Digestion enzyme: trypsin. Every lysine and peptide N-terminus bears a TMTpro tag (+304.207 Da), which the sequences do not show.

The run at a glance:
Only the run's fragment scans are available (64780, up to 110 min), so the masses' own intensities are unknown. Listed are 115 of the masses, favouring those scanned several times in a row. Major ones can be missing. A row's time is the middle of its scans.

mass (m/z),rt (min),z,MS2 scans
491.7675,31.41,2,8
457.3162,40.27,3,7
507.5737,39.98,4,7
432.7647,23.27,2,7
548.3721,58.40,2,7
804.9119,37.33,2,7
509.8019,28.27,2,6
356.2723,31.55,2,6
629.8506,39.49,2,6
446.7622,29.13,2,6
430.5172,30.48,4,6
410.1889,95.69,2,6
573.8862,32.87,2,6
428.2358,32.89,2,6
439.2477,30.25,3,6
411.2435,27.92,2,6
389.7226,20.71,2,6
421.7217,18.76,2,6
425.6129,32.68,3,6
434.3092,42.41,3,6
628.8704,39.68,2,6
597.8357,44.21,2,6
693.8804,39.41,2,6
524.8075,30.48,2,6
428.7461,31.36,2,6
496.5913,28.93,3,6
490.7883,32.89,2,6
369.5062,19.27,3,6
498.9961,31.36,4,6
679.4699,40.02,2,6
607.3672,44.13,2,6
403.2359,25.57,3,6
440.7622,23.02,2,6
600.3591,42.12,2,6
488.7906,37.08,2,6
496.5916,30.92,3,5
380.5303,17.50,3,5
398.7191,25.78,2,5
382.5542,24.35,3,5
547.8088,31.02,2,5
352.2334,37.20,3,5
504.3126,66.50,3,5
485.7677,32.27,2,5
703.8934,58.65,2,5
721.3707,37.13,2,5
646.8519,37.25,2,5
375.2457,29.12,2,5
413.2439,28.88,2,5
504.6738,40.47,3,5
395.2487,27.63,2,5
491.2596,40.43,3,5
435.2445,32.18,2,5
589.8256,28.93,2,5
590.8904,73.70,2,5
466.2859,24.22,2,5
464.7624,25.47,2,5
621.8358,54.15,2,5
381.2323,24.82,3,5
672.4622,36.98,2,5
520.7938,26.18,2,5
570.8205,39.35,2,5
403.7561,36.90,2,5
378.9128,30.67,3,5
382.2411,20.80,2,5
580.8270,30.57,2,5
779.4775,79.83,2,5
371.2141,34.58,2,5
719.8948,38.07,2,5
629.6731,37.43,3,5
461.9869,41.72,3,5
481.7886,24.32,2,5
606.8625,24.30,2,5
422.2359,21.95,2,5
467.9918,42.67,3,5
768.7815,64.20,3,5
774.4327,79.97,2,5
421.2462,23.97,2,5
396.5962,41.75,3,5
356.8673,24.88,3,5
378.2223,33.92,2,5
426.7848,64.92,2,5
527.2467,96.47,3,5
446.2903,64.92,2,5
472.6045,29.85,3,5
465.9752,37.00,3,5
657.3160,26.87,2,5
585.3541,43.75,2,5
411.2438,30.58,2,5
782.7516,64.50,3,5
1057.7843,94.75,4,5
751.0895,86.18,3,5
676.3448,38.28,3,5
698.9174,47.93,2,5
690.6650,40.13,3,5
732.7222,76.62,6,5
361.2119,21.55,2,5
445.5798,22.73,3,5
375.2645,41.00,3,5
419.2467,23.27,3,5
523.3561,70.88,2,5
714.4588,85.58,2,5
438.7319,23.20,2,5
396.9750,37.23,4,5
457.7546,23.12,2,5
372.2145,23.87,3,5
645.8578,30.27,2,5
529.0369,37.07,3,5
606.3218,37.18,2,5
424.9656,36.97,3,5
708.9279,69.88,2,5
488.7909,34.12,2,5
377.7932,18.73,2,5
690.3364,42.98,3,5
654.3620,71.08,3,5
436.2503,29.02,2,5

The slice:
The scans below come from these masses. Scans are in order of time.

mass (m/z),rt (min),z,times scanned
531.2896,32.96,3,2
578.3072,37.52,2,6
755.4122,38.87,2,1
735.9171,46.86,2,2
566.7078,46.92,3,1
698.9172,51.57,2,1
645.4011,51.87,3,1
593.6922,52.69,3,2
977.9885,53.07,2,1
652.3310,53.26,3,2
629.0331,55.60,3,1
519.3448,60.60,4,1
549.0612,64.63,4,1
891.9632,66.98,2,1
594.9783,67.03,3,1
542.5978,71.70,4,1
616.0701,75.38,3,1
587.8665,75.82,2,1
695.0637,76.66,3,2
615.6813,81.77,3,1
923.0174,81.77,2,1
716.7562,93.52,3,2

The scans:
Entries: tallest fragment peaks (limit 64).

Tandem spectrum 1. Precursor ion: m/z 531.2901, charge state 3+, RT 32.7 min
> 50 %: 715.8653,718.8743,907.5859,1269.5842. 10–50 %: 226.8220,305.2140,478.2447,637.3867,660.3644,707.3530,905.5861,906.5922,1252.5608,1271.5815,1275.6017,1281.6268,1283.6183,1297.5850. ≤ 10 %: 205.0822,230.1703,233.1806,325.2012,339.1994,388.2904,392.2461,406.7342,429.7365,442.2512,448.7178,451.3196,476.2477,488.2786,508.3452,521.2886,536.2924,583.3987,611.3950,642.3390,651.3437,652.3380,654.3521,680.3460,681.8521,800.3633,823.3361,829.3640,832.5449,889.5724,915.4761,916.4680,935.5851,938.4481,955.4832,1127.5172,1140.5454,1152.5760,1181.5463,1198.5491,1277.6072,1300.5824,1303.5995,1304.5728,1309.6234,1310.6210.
Putative peptide: SERYDKGE, 90%
Labelled peaks:
205.08,y2+
305.21,tag ion
339.20,b3++
392.25,b1+
478.24,b5++
521.29,b2+
536.29,y6++
637.39,y3+
660.36,b3-NH3+
915.48,y5+
938.45,b5-NH3+
955.48,b5+

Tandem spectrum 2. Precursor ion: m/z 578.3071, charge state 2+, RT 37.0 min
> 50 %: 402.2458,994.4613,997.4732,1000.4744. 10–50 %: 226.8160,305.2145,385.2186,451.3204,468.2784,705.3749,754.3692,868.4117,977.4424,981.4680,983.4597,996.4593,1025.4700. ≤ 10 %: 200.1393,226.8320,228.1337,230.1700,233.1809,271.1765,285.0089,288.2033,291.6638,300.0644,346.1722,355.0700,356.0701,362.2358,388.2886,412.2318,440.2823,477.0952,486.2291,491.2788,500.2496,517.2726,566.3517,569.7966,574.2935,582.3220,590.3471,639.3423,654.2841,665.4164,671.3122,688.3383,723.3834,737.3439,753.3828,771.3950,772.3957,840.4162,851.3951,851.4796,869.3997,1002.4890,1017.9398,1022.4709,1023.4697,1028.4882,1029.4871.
Putative peptide: YNGDNLR, 99%
Labelled peaks:
271.18,y2-NH3+
288.20,y2+
305.21,tag ion
385.22,y3-NH3+
402.25,y3+
440.28,a1+
468.28,b1+
500.25,y4-NH3+
517.27,y4+
569.80,parent-NH3++
574.29,y5+
582.32,b2+
639.34,b3+
671.31,y6-NH3+
688.34,y6+
737.34,b4-NH3+
754.37,b4+
840.42,a5+
868.41,b5+

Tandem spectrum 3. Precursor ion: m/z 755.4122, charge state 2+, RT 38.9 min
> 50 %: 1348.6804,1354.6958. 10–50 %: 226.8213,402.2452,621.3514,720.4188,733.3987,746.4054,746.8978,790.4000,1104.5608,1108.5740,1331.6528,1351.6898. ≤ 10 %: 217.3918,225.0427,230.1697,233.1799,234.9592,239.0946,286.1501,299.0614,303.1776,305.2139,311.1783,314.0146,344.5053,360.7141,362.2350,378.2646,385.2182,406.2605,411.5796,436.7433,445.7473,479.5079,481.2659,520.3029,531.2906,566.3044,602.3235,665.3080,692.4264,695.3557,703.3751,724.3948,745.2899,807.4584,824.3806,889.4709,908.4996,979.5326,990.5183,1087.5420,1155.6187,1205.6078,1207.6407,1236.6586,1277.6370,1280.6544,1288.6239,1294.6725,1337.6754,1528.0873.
Putative peptide: TNTVSTAEVGAR, 99%
Labelled peaks:
286.15,y3-NH3+
303.18,y3+
305.21,tag ion
378.26,a1+
385.22,y4-NH3+
402.25,y4+
406.26,b1+
520.30,b2+
531.29,y5+
602.32,y6+
621.35,b3+
692.43,a4+
703.38,y7+
720.42,b4+
746.41,parent-H2O++
746.90,parent-NH3++
790.40,y8+
807.46,b5+
889.47,y9+
908.50,b6+
979.53,b7+
990.52,y10+
1087.54,y11-NH3+
1104.56,y11+
1108.57,b8+
1207.64,b9+

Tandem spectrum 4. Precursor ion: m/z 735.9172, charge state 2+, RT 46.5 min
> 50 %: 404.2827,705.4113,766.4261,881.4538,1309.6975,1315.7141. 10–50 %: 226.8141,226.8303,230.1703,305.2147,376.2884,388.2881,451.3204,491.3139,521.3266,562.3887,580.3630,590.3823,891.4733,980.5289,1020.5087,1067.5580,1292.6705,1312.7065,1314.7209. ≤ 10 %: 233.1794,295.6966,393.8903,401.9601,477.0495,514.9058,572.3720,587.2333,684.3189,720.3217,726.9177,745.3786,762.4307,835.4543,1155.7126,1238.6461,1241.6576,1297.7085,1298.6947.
Putative peptide: VSVN(+0.98)GEEK, 99%
Labelled peaks:
305.21,tag ion
376.29,a1+
404.28,b1+
451.32,y1+
491.31,b2+
562.39,a3+
572.37,b3-H2O+
580.36,y2+
590.38,b3+
705.41,b4+
726.92,parent-H2O++
762.43,b5+
766.43,y4+
881.45,y5+
891.47,b6+
980.53,y6+
1020.51,b7+
1067.56,y7+

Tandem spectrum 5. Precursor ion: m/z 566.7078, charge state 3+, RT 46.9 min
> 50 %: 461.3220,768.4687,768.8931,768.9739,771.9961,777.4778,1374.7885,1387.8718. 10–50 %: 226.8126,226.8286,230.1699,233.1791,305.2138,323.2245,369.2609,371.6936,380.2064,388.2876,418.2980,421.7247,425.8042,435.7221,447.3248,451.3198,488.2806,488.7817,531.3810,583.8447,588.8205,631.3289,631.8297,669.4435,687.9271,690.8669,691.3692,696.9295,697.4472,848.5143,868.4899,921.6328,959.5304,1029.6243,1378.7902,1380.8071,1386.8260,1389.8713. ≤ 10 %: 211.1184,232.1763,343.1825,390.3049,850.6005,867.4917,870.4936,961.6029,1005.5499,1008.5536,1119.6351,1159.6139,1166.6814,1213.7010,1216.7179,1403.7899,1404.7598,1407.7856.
Putative peptide: KLAPTQK, 85%; or something unlisted, 15%
Labelled peaks:
305.21,tag ion
369.26,b1++
425.80,b2++
451.32,y1+
461.32,b3++
777.48,y4+
848.51,y5+
850.60,b2+
921.63,b3+
961.60,y6+

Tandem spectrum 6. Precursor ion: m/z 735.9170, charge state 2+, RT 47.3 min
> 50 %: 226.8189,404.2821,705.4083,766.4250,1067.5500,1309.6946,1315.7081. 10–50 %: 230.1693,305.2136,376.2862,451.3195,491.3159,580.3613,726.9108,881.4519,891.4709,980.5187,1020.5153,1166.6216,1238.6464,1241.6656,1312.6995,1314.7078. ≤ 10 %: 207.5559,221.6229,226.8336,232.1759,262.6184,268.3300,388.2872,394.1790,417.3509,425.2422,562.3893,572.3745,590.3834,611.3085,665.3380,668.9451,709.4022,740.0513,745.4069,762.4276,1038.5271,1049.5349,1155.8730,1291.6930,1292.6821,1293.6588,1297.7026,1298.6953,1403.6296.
Same precursor as scan 4. Shared peaks include that scan's b6+, b7+, y1+, y2+, y4+, y5+, y6+ and y7+.
Putative peptide: VSVN(+0.98)GEEK, 99%
Labelled peaks:
305.21,tag ion
376.29,a1+
404.28,b1+
451.32,y1+
491.32,b2+
562.39,a3+
572.37,b3-H2O+
580.36,y2+
590.38,b3+
705.41,b4+
709.40,y3+
726.91,parent-H2O++
745.41,b5-NH3+
762.43,b5+
766.43,y4+
881.45,y5+
891.47,b6+
980.52,y6+
1020.52,b7+
1049.53,y7-H2O+
1067.55,y7+

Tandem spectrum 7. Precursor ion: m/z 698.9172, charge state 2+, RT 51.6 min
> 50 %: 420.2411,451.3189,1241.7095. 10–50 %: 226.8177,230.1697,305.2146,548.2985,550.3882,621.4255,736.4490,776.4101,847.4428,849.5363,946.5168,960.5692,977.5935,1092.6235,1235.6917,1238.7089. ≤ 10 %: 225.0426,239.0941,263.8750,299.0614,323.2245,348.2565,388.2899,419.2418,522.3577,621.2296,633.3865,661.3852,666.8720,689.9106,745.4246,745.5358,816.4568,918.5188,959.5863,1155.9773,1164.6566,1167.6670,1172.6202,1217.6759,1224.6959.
Putative peptide: N(+0.98)QLDAVK, 99%
Labelled peaks:
305.21,tag ion
420.24,b1+
451.32,y1+
548.30,b2+
550.39,y2+
621.43,y3+
633.39,a3+
661.39,b3+
689.91,parent-H2O++
736.45,y4+
776.41,b4+
847.44,b5+
849.54,y5+
918.52,a6+
946.52,b6+
959.59,y6-H2O+
960.57,y6-NH3+
977.59,y6+

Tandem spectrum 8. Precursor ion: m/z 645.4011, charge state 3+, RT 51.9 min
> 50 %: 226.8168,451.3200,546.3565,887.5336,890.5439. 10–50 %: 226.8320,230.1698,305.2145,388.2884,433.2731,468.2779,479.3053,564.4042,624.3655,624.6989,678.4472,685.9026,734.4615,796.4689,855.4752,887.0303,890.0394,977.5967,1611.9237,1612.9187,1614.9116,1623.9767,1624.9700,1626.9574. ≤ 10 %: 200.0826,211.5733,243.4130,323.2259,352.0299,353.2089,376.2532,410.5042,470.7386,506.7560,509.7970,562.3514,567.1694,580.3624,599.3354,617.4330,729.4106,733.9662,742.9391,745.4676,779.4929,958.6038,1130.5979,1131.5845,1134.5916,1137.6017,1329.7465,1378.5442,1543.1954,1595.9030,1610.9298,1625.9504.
Putative peptide: YGKPTTNLK, 99%
Labelled peaks:
305.21,tag ion
451.32,y1+
468.28,b1+
479.31,b3++
564.40,y2+
678.45,y3+
685.90,b7++
733.97,y8++
734.46,y8++ M+1
779.49,y4+
977.60,y6+

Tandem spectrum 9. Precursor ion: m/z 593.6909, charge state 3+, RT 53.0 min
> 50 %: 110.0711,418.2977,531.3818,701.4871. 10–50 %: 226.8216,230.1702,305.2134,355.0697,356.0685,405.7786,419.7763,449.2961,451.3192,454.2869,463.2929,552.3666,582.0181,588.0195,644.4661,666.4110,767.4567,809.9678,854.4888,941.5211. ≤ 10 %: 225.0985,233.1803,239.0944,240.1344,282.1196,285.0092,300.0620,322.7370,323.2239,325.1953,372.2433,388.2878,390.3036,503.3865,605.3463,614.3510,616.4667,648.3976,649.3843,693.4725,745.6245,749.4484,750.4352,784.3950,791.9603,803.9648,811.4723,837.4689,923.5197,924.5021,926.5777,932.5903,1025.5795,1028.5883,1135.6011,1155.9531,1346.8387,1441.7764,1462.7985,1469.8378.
Putative peptide: LIIGHSSTNTK, 99%
Labelled peaks:
110.07,imm. H
225.10,int HS
282.12,int GHS
305.21,tag ion
325.20,y3-NH3++
390.30,a1+
418.30,b1+
419.78,b5++
451.32,y1+
454.29,b6-H2O++
463.29,b6++
503.39,a2+
531.38,b2+
552.37,y2+
588.02,parent-NH3+++
605.35,b9-H2O++
614.35,b9++
616.47,a3+
644.47,b3+
648.40,y3-H2O+
649.38,y3-NH3+
666.41,y3+
701.49,b4+
749.45,y4-H2O+
750.44,y4-NH3+
767.46,y4+
837.47,y5-NH3+
854.49,y5+
924.50,y6-NH3+
941.52,y6+
1135.60,y8+

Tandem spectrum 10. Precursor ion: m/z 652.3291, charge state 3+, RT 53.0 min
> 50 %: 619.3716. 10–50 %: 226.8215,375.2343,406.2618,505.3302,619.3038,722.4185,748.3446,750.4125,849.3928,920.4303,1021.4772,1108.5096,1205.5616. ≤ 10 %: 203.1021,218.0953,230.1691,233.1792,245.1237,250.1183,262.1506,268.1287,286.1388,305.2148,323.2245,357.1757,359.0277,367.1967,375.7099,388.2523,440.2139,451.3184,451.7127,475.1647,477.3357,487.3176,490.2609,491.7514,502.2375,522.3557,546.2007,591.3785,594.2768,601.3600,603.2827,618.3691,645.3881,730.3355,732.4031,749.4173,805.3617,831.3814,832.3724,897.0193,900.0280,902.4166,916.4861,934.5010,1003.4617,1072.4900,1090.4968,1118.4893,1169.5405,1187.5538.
Putative peptide: TVNMPSTATEEDISR, 99%
Labelled peaks:
245.12,y2-NH3+
262.15,y2+
268.13,int PST-H2O
286.14,int PST
305.21,tag ion
357.18,int PSTA
375.23,y3+
406.26,b1+
451.71,y8-H2O++
475.16,int TEED
477.34,a2+
487.32,b2-H2O+
490.26,y4+
502.24,y9-H2O++
505.33,b2+
591.38,a3+
594.28,y11-H2O++
601.36,b3-H2O+
603.28,y11++
619.30,y5+
619.37,b3+
722.42,a4+
730.34,y6-H2O+
732.40,b4-H2O+
748.34,y6+
750.41,b4+
831.38,y7-H2O+
832.37,y7-NH3+
849.39,y7+
902.42,y8-H2O+
916.49,b6-H2O+
920.43,y8+
934.50,b6+
1003.46,y9-H2O+
1021.48,y9+
1090.50,y10-H2O+
1108.51,y10+
1187.55,y11-H2O+
1205.56,y11+

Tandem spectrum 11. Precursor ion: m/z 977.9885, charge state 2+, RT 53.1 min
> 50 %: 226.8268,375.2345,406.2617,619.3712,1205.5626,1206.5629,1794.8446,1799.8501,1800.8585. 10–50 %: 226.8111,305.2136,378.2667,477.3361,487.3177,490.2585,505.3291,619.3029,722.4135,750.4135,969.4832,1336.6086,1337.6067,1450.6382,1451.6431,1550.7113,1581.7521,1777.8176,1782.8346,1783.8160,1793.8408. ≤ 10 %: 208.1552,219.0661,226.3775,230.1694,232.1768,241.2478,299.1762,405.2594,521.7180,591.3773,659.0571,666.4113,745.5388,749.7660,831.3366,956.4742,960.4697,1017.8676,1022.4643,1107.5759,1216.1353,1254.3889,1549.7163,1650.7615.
Same neutral mass as scan 10, at another charge and at about the same time. Recurring here: scan 10's b1+, b2+, b3+, b4+, y3+, y4+, y5+ and y11+.
Putative peptide: TVNMPSTATEEDISR, 99%
Labelled peaks:
305.21,tag ion
375.23,y3+
378.27,a1+
406.26,b1+
477.34,a2+
487.32,b2-H2O+
490.26,y4+
505.33,b2+
591.38,a3+
619.30,y5+
619.37,b3+
722.41,a4+
750.41,b4+
969.48,parent-NH3++
1205.56,y11+
1336.61,y12+
1450.64,y13+
1549.72,y14+

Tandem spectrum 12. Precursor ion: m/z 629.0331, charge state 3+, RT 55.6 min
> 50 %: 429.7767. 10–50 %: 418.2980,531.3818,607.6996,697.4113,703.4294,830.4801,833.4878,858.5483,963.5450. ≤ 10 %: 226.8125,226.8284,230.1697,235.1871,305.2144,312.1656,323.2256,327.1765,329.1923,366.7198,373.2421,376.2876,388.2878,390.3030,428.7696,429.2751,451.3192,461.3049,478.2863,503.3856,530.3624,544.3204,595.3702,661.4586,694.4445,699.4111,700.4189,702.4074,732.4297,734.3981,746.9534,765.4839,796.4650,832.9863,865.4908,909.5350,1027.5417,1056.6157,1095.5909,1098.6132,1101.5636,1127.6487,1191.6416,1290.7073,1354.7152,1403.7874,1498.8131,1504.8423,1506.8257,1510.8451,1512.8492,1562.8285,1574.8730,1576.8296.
Putative peptide: IIYAM(+15.99)DPKPGR, 99%
Labelled peaks:
305.21,tag ion
312.17,y3-NH3+
329.19,y3+
390.30,a1+
418.30,b1+
429.78,y5++
478.29,y6-H2O++
503.39,a2+
530.36,int PK
531.38,b2+
607.70,parent-CH4SO+++
694.44,b3+
734.40,y10++
765.48,b4+
858.55,y5+
963.55,b6-CH4SO+
1027.54,b6+
1056.62,y7-CH4SO+
1127.65,y8-CH4SO+
1191.64,y8+
1290.71,y9-CH4SO+
1354.72,y9+
1403.79,y10-CH4SO+

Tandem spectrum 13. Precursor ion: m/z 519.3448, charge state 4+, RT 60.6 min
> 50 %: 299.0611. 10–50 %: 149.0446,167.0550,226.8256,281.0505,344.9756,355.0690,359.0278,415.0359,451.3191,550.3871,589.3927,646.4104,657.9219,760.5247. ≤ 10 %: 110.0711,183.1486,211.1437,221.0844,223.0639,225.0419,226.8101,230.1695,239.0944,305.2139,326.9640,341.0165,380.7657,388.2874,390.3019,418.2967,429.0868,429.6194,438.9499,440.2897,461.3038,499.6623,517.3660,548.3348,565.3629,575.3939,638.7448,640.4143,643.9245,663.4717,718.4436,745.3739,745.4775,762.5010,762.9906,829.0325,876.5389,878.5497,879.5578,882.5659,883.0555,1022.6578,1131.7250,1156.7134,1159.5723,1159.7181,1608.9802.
Putative peptide: IVEVKHPLVK, 99%
Labelled peaks:
110.07,imm. H
305.21,tag ion
380.77,y4++
390.30,a1+
418.30,b1+
438.95,b6+++
451.32,y1+
517.37,b2+
550.39,y2+
589.39,b5++
646.41,b3+
657.92,b6++
663.47,y3+
745.48,b4+
760.52,y4+
762.99,b8++
829.03,y9++

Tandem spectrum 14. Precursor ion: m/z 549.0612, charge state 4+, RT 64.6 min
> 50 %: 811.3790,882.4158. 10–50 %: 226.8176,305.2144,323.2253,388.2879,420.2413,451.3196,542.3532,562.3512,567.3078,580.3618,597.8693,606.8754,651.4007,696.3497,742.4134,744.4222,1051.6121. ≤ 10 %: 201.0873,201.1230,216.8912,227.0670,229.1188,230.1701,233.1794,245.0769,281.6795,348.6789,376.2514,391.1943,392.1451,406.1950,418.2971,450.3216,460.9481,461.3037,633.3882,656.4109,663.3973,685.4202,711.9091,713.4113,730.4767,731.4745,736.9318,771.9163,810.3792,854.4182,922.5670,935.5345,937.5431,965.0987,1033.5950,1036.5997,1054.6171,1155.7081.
Putative peptide: DFEDAVEKAEK, 99%
Labelled peaks:
201.09,int AE
201.12,int VE-CO
227.07,int ED-H2O
229.12,int VE
245.08,int ED
281.68,y2-H2O++
305.21,tag ion
392.15,int FED
420.24,b1+
451.32,y1+
542.35,y4++
562.35,y2-H2O+
567.31,b2+
580.36,y2+
597.87,y5-H2O++
606.88,y5++
633.39,y3-H2O+
651.40,y3+
656.41,y6++
696.35,b3+
771.92,b8++
811.38,b4+
854.42,a5+
882.42,b5+

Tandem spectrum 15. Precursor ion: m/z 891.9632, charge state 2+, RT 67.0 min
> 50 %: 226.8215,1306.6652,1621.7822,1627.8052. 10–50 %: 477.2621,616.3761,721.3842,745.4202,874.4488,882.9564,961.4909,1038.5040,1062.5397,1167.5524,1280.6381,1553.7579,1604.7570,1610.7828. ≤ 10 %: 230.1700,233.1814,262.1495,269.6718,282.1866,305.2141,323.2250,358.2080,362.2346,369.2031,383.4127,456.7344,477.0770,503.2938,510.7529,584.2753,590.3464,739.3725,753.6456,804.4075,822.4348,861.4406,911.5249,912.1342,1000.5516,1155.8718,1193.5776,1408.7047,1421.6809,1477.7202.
Putative peptide: GDLMTSEELGASIR, 99%
Labelled peaks:
305.21,tag ion
358.21,y3-NH3+
362.23,b1+
477.26,b2+
503.29,y5+
590.35,b3+
616.38,y6+
721.38,b4+
745.42,y7+
822.43,b5+
874.45,y8+
882.96,parent-H2O++
961.49,y9+
1038.50,b7+
1062.54,y10+
1167.55,b8+
1193.58,y11+
1280.64,b9+
1306.67,y12+
1408.70,b11+
1421.68,y13+
1477.72,b12-H2O+

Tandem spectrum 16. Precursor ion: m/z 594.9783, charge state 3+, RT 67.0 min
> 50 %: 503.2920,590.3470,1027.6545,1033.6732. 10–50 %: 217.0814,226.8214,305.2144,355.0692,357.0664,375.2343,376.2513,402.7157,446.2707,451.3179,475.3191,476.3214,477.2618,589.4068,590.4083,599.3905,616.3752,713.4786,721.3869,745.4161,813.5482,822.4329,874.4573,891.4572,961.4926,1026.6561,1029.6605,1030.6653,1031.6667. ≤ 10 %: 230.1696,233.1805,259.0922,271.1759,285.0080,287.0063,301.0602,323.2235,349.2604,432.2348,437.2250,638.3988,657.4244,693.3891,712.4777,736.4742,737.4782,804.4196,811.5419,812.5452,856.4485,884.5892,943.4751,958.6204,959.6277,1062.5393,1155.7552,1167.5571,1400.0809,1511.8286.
Same neutral mass as scan 15, in a different charge state and at about the same time. Recurring here: that scan's b5+, b8+, y5+, y6+, y7+, y8+, y9+ and y10+.
Putative peptide: GDLMTSEELGASIR, 99%
Labelled peaks:
217.08,int SE
259.09,int EE
271.18,y2-NH3+
305.21,tag ion
375.23,y3+
446.27,y4+
477.26,b2+
503.29,y5+
590.35,b3+
616.38,y6+
693.39,a4+
721.39,b4+
745.42,y7+
804.42,b5-H2O+
822.43,b5+
856.45,y8-H2O+
874.46,y8+
891.46,b6-H2O+
943.48,y9-H2O+
961.49,y9+
1062.54,y10+
1167.56,b8+

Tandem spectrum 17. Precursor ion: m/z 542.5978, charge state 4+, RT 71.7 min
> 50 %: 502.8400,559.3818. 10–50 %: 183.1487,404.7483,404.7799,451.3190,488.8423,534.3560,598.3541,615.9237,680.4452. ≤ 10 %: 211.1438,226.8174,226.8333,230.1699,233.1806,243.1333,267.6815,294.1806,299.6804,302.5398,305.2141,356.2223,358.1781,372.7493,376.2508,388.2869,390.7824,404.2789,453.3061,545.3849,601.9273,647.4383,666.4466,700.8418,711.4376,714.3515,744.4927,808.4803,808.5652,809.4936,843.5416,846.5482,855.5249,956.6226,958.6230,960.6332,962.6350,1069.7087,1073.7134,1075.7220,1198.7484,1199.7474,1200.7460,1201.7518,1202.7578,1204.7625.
Putative peptide: AKPVLLEPIM(+15.99)K, 99%
Labelled peaks:
183.15,int PI-CO
211.14,int PI
243.13,int LE
267.68,y2-CH4SO++
299.68,y2++
305.21,tag ion
356.22,y3++
358.18,int PIM(+15.99)
372.75,y4-CH4SO++
376.25,b1+
404.75,y4++
404.78,b2++
451.32,y1+
453.31,b3++
502.84,b4++
534.36,y2-CH4SO+
559.38,b5++
598.35,y2+
615.92,b6++
647.44,y3-CH4SO+
680.45,b7++
711.44,y3+
744.49,y4-CH4SO+

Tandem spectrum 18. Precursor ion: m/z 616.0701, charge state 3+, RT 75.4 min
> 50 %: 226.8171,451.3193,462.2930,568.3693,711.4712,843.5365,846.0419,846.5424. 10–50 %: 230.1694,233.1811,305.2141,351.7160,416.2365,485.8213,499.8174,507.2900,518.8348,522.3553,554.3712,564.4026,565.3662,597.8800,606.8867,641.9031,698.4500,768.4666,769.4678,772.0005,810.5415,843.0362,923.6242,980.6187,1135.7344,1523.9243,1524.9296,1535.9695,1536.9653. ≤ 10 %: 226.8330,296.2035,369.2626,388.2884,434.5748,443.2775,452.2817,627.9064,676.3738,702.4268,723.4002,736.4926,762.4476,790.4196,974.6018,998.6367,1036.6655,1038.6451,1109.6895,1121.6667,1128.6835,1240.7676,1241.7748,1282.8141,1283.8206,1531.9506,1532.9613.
Putative peptide: KADLVFLK, 99%
Labelled peaks:
305.21,tag ion
369.26,b1++
451.32,y1+
462.29,b3++
518.83,b4++
564.40,y2+
568.37,b5++
641.90,b6++
698.45,b7++
711.47,y3+
810.54,y4+
923.62,y5+
1036.67,b4+
1038.65,y6+
1109.69,y7+
1135.73,b5+

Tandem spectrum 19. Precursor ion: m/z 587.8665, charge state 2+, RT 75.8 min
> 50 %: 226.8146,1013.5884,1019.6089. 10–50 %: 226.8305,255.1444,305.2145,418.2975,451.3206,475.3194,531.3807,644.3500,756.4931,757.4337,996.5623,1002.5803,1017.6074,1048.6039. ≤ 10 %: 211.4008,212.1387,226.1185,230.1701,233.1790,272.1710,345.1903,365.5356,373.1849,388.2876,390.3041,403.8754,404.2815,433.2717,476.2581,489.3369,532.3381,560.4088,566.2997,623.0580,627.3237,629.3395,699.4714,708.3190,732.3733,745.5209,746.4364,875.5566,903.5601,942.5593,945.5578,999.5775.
Putative peptide: LLPAGFPR, 99%
Labelled peaks:
226.12,int PAG
255.14,y2-NH3+
272.17,y2+
305.21,tag ion
373.18,int PAGF
390.30,a1+
418.30,b1+
476.26,y4+
531.38,b2+
627.32,y6-NH3+
644.35,y6+
699.47,b4+
756.49,b5+
757.43,y7+
903.56,b6+

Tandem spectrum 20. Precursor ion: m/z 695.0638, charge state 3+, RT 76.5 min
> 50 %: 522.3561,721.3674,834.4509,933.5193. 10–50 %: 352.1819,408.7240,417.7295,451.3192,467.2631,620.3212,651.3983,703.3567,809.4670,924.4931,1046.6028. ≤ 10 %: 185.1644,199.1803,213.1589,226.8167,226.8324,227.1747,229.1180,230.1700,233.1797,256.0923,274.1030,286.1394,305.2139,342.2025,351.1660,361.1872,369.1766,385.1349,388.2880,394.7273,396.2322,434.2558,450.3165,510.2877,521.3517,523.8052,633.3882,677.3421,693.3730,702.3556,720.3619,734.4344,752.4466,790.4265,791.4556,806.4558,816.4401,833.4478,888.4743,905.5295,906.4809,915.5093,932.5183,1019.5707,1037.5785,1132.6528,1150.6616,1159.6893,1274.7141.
Putative peptide: EGETLVLLDGTEAK, 99%
Labelled peaks:
185.16,int LV-CO
199.18,int LL-CO
213.16,int LV
227.17,int LL
229.12,int LD
256.09,int DGT-H2O
274.10,int DGT
286.14,int LDG
305.21,tag ion
342.20,int LLD
396.23,y5-H2O++
434.26,b1+
451.32,y1+
510.29,y7-H2O++
522.36,y2+
620.32,b3+
633.39,y3-H2O+
651.40,y3+
693.37,a4+
703.36,b4-H2O+
721.37,b4+
734.43,y4-H2O+
752.45,y4+
791.46,y5-H2O+
806.46,a5+
809.47,y5+
816.44,b5-H2O+
834.45,b5+
905.53,a6+
906.48,y6-H2O+
915.51,b6-H2O+
924.49,y6+
933.52,b6+
1019.57,y7-H2O+
1037.58,y7+
1046.60,b7+
1132.65,y8-H2O+
1150.66,y8+
1159.69,b8+
1274.71,b9+

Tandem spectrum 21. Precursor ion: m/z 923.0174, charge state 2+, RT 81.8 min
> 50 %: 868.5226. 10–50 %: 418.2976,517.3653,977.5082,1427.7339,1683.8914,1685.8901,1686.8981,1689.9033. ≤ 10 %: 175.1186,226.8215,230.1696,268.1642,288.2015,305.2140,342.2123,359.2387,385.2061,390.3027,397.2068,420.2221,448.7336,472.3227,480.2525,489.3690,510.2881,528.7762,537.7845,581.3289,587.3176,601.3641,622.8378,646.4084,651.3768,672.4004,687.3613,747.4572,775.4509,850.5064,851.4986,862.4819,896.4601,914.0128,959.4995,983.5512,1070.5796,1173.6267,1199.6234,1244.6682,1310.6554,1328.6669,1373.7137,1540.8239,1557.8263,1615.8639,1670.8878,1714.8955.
Putative peptide: LVEESDPVAELALR, 99%
Labelled peaks:
175.12,y1+
268.16,int PVA
288.20,y2+
305.21,tag ion
342.21,y3-NH3+
359.24,y3+
385.21,int AELA
390.30,a1+
397.21,int PVAE
418.30,b1+
472.32,y4+
489.37,a2+
510.29,int PVAEL
517.37,b2+
581.33,int PVAELA
601.36,y5+
646.41,b3+
672.40,y6+
747.46,a4+
775.45,b4+
850.51,y8-H2O+
851.50,y8-NH3+
862.48,b5+
868.52,y8+
914.01,parent-H2O++
959.50,b6-H2O+
977.51,b6+
983.55,y9+
1070.58,y10+
1173.63,b8+
1199.62,y11+
1244.67,b9+
1310.66,y12-H2O+
1328.67,y12+
1373.71,b10+
1427.73,y13+
1557.83,b12+

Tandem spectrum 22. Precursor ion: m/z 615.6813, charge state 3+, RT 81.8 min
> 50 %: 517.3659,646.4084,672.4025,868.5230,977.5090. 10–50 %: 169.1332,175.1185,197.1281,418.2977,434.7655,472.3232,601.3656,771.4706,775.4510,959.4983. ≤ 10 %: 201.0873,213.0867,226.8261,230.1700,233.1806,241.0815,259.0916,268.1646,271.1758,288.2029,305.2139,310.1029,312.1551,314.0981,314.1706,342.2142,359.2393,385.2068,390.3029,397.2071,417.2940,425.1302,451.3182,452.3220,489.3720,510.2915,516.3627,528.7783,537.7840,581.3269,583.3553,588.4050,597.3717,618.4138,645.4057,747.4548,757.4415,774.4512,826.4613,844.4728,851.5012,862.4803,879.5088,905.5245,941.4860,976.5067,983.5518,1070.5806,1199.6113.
Same neutral mass as scan 21, at another charge and at about the same time. Shared peaks include scan 21's y2+, y3+, y4+, y5+, y6+, y8+, y9+ and y10+.
Putative peptide: LVEESDPVAELALR, 99%
Labelled peaks:
169.13,int PV-CO
175.12,y1+
197.13,int PV
201.09,int AE
213.09,int DP
241.08,int EE-H2O
259.09,int EE
268.16,int PVA
271.18,y2-NH3+
288.20,y2+
305.21,tag ion
312.16,int DPV
314.17,int AEL
342.21,y3-NH3+
359.24,y3+
385.21,int AELA
390.30,a1+
397.21,int PVAE
418.30,b1+
434.77,y8++
472.32,y4+
489.37,a2+
510.29,int PVAEL
517.37,b2+
581.33,int PVAELA
583.36,y5-H2O+
601.37,y5+
618.41,a3+
646.41,b3+
672.40,y6+
747.45,a4+
757.44,b4-H2O+
771.47,y7+
775.45,b4+
844.47,b5-H2O+
851.50,y8-NH3+
862.48,b5+
868.52,y8+
959.50,b6-H2O+
977.51,b6+
983.55,y9+
1070.58,y10+

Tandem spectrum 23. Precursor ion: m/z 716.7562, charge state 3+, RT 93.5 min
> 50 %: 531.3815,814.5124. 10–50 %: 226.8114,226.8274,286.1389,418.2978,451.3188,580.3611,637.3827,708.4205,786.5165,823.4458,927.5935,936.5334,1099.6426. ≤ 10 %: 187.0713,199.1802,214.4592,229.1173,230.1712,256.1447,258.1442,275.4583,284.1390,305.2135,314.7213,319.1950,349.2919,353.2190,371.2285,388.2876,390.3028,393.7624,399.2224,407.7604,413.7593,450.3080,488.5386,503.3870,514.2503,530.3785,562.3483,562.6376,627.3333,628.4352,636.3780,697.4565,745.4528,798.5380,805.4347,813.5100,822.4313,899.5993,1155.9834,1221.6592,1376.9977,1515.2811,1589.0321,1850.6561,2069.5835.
Putative peptide: LLPWIDGLLDAGEK, 99%
Labelled peaks:
187.07,int DA
229.12,int ID
256.14,int PW-CO
284.14,int PW
286.14,int IDG
305.21,tag ion
319.20,y3++
390.30,a1+
399.22,int IDGL
418.30,b1+
451.32,y1+
503.39,a2+
531.38,b2+
562.35,y2-H2O+
580.36,y2+
628.44,b3+
637.38,y3+
708.42,y4+
786.52,a4+
805.43,y5-H2O+
814.51,b4+
823.45,y5+
899.60,a5+
927.59,b5+
936.53,y6+
1099.64,b7+
1221.66,y9+

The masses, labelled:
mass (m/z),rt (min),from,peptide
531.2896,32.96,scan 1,SERYDKGE
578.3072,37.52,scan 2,YNGDNLR
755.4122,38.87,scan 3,TNTVSTAEVGAR
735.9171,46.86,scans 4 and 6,VSVN(+0.98)GEEK
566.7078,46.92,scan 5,KLAPTQK
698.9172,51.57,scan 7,N(+0.98)QLDAVK
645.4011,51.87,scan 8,YGKPTTNLK
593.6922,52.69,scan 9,LIIGHSSTNTK
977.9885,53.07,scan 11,TVNMPSTATEEDISR
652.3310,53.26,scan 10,TVNMPSTATEEDISR
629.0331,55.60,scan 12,IIYAM(+15.99)DPKPGR
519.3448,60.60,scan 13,IVEVKHPLVK
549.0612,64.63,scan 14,DFEDAVEKAEK
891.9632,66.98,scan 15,GDLMTSEELGASIR
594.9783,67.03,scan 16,GDLMTSEELGASIR
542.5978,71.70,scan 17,AKPVLLEPIM(+15.99)K
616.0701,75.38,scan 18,KADLVFLK
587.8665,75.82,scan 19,LLPAGFPR
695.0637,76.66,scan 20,EGETLVLLDGTEAK
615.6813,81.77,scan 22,LVEESDPVAELALR
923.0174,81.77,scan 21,LVEESDPVAELALR
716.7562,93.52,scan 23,LLPWIDGLLDAGEK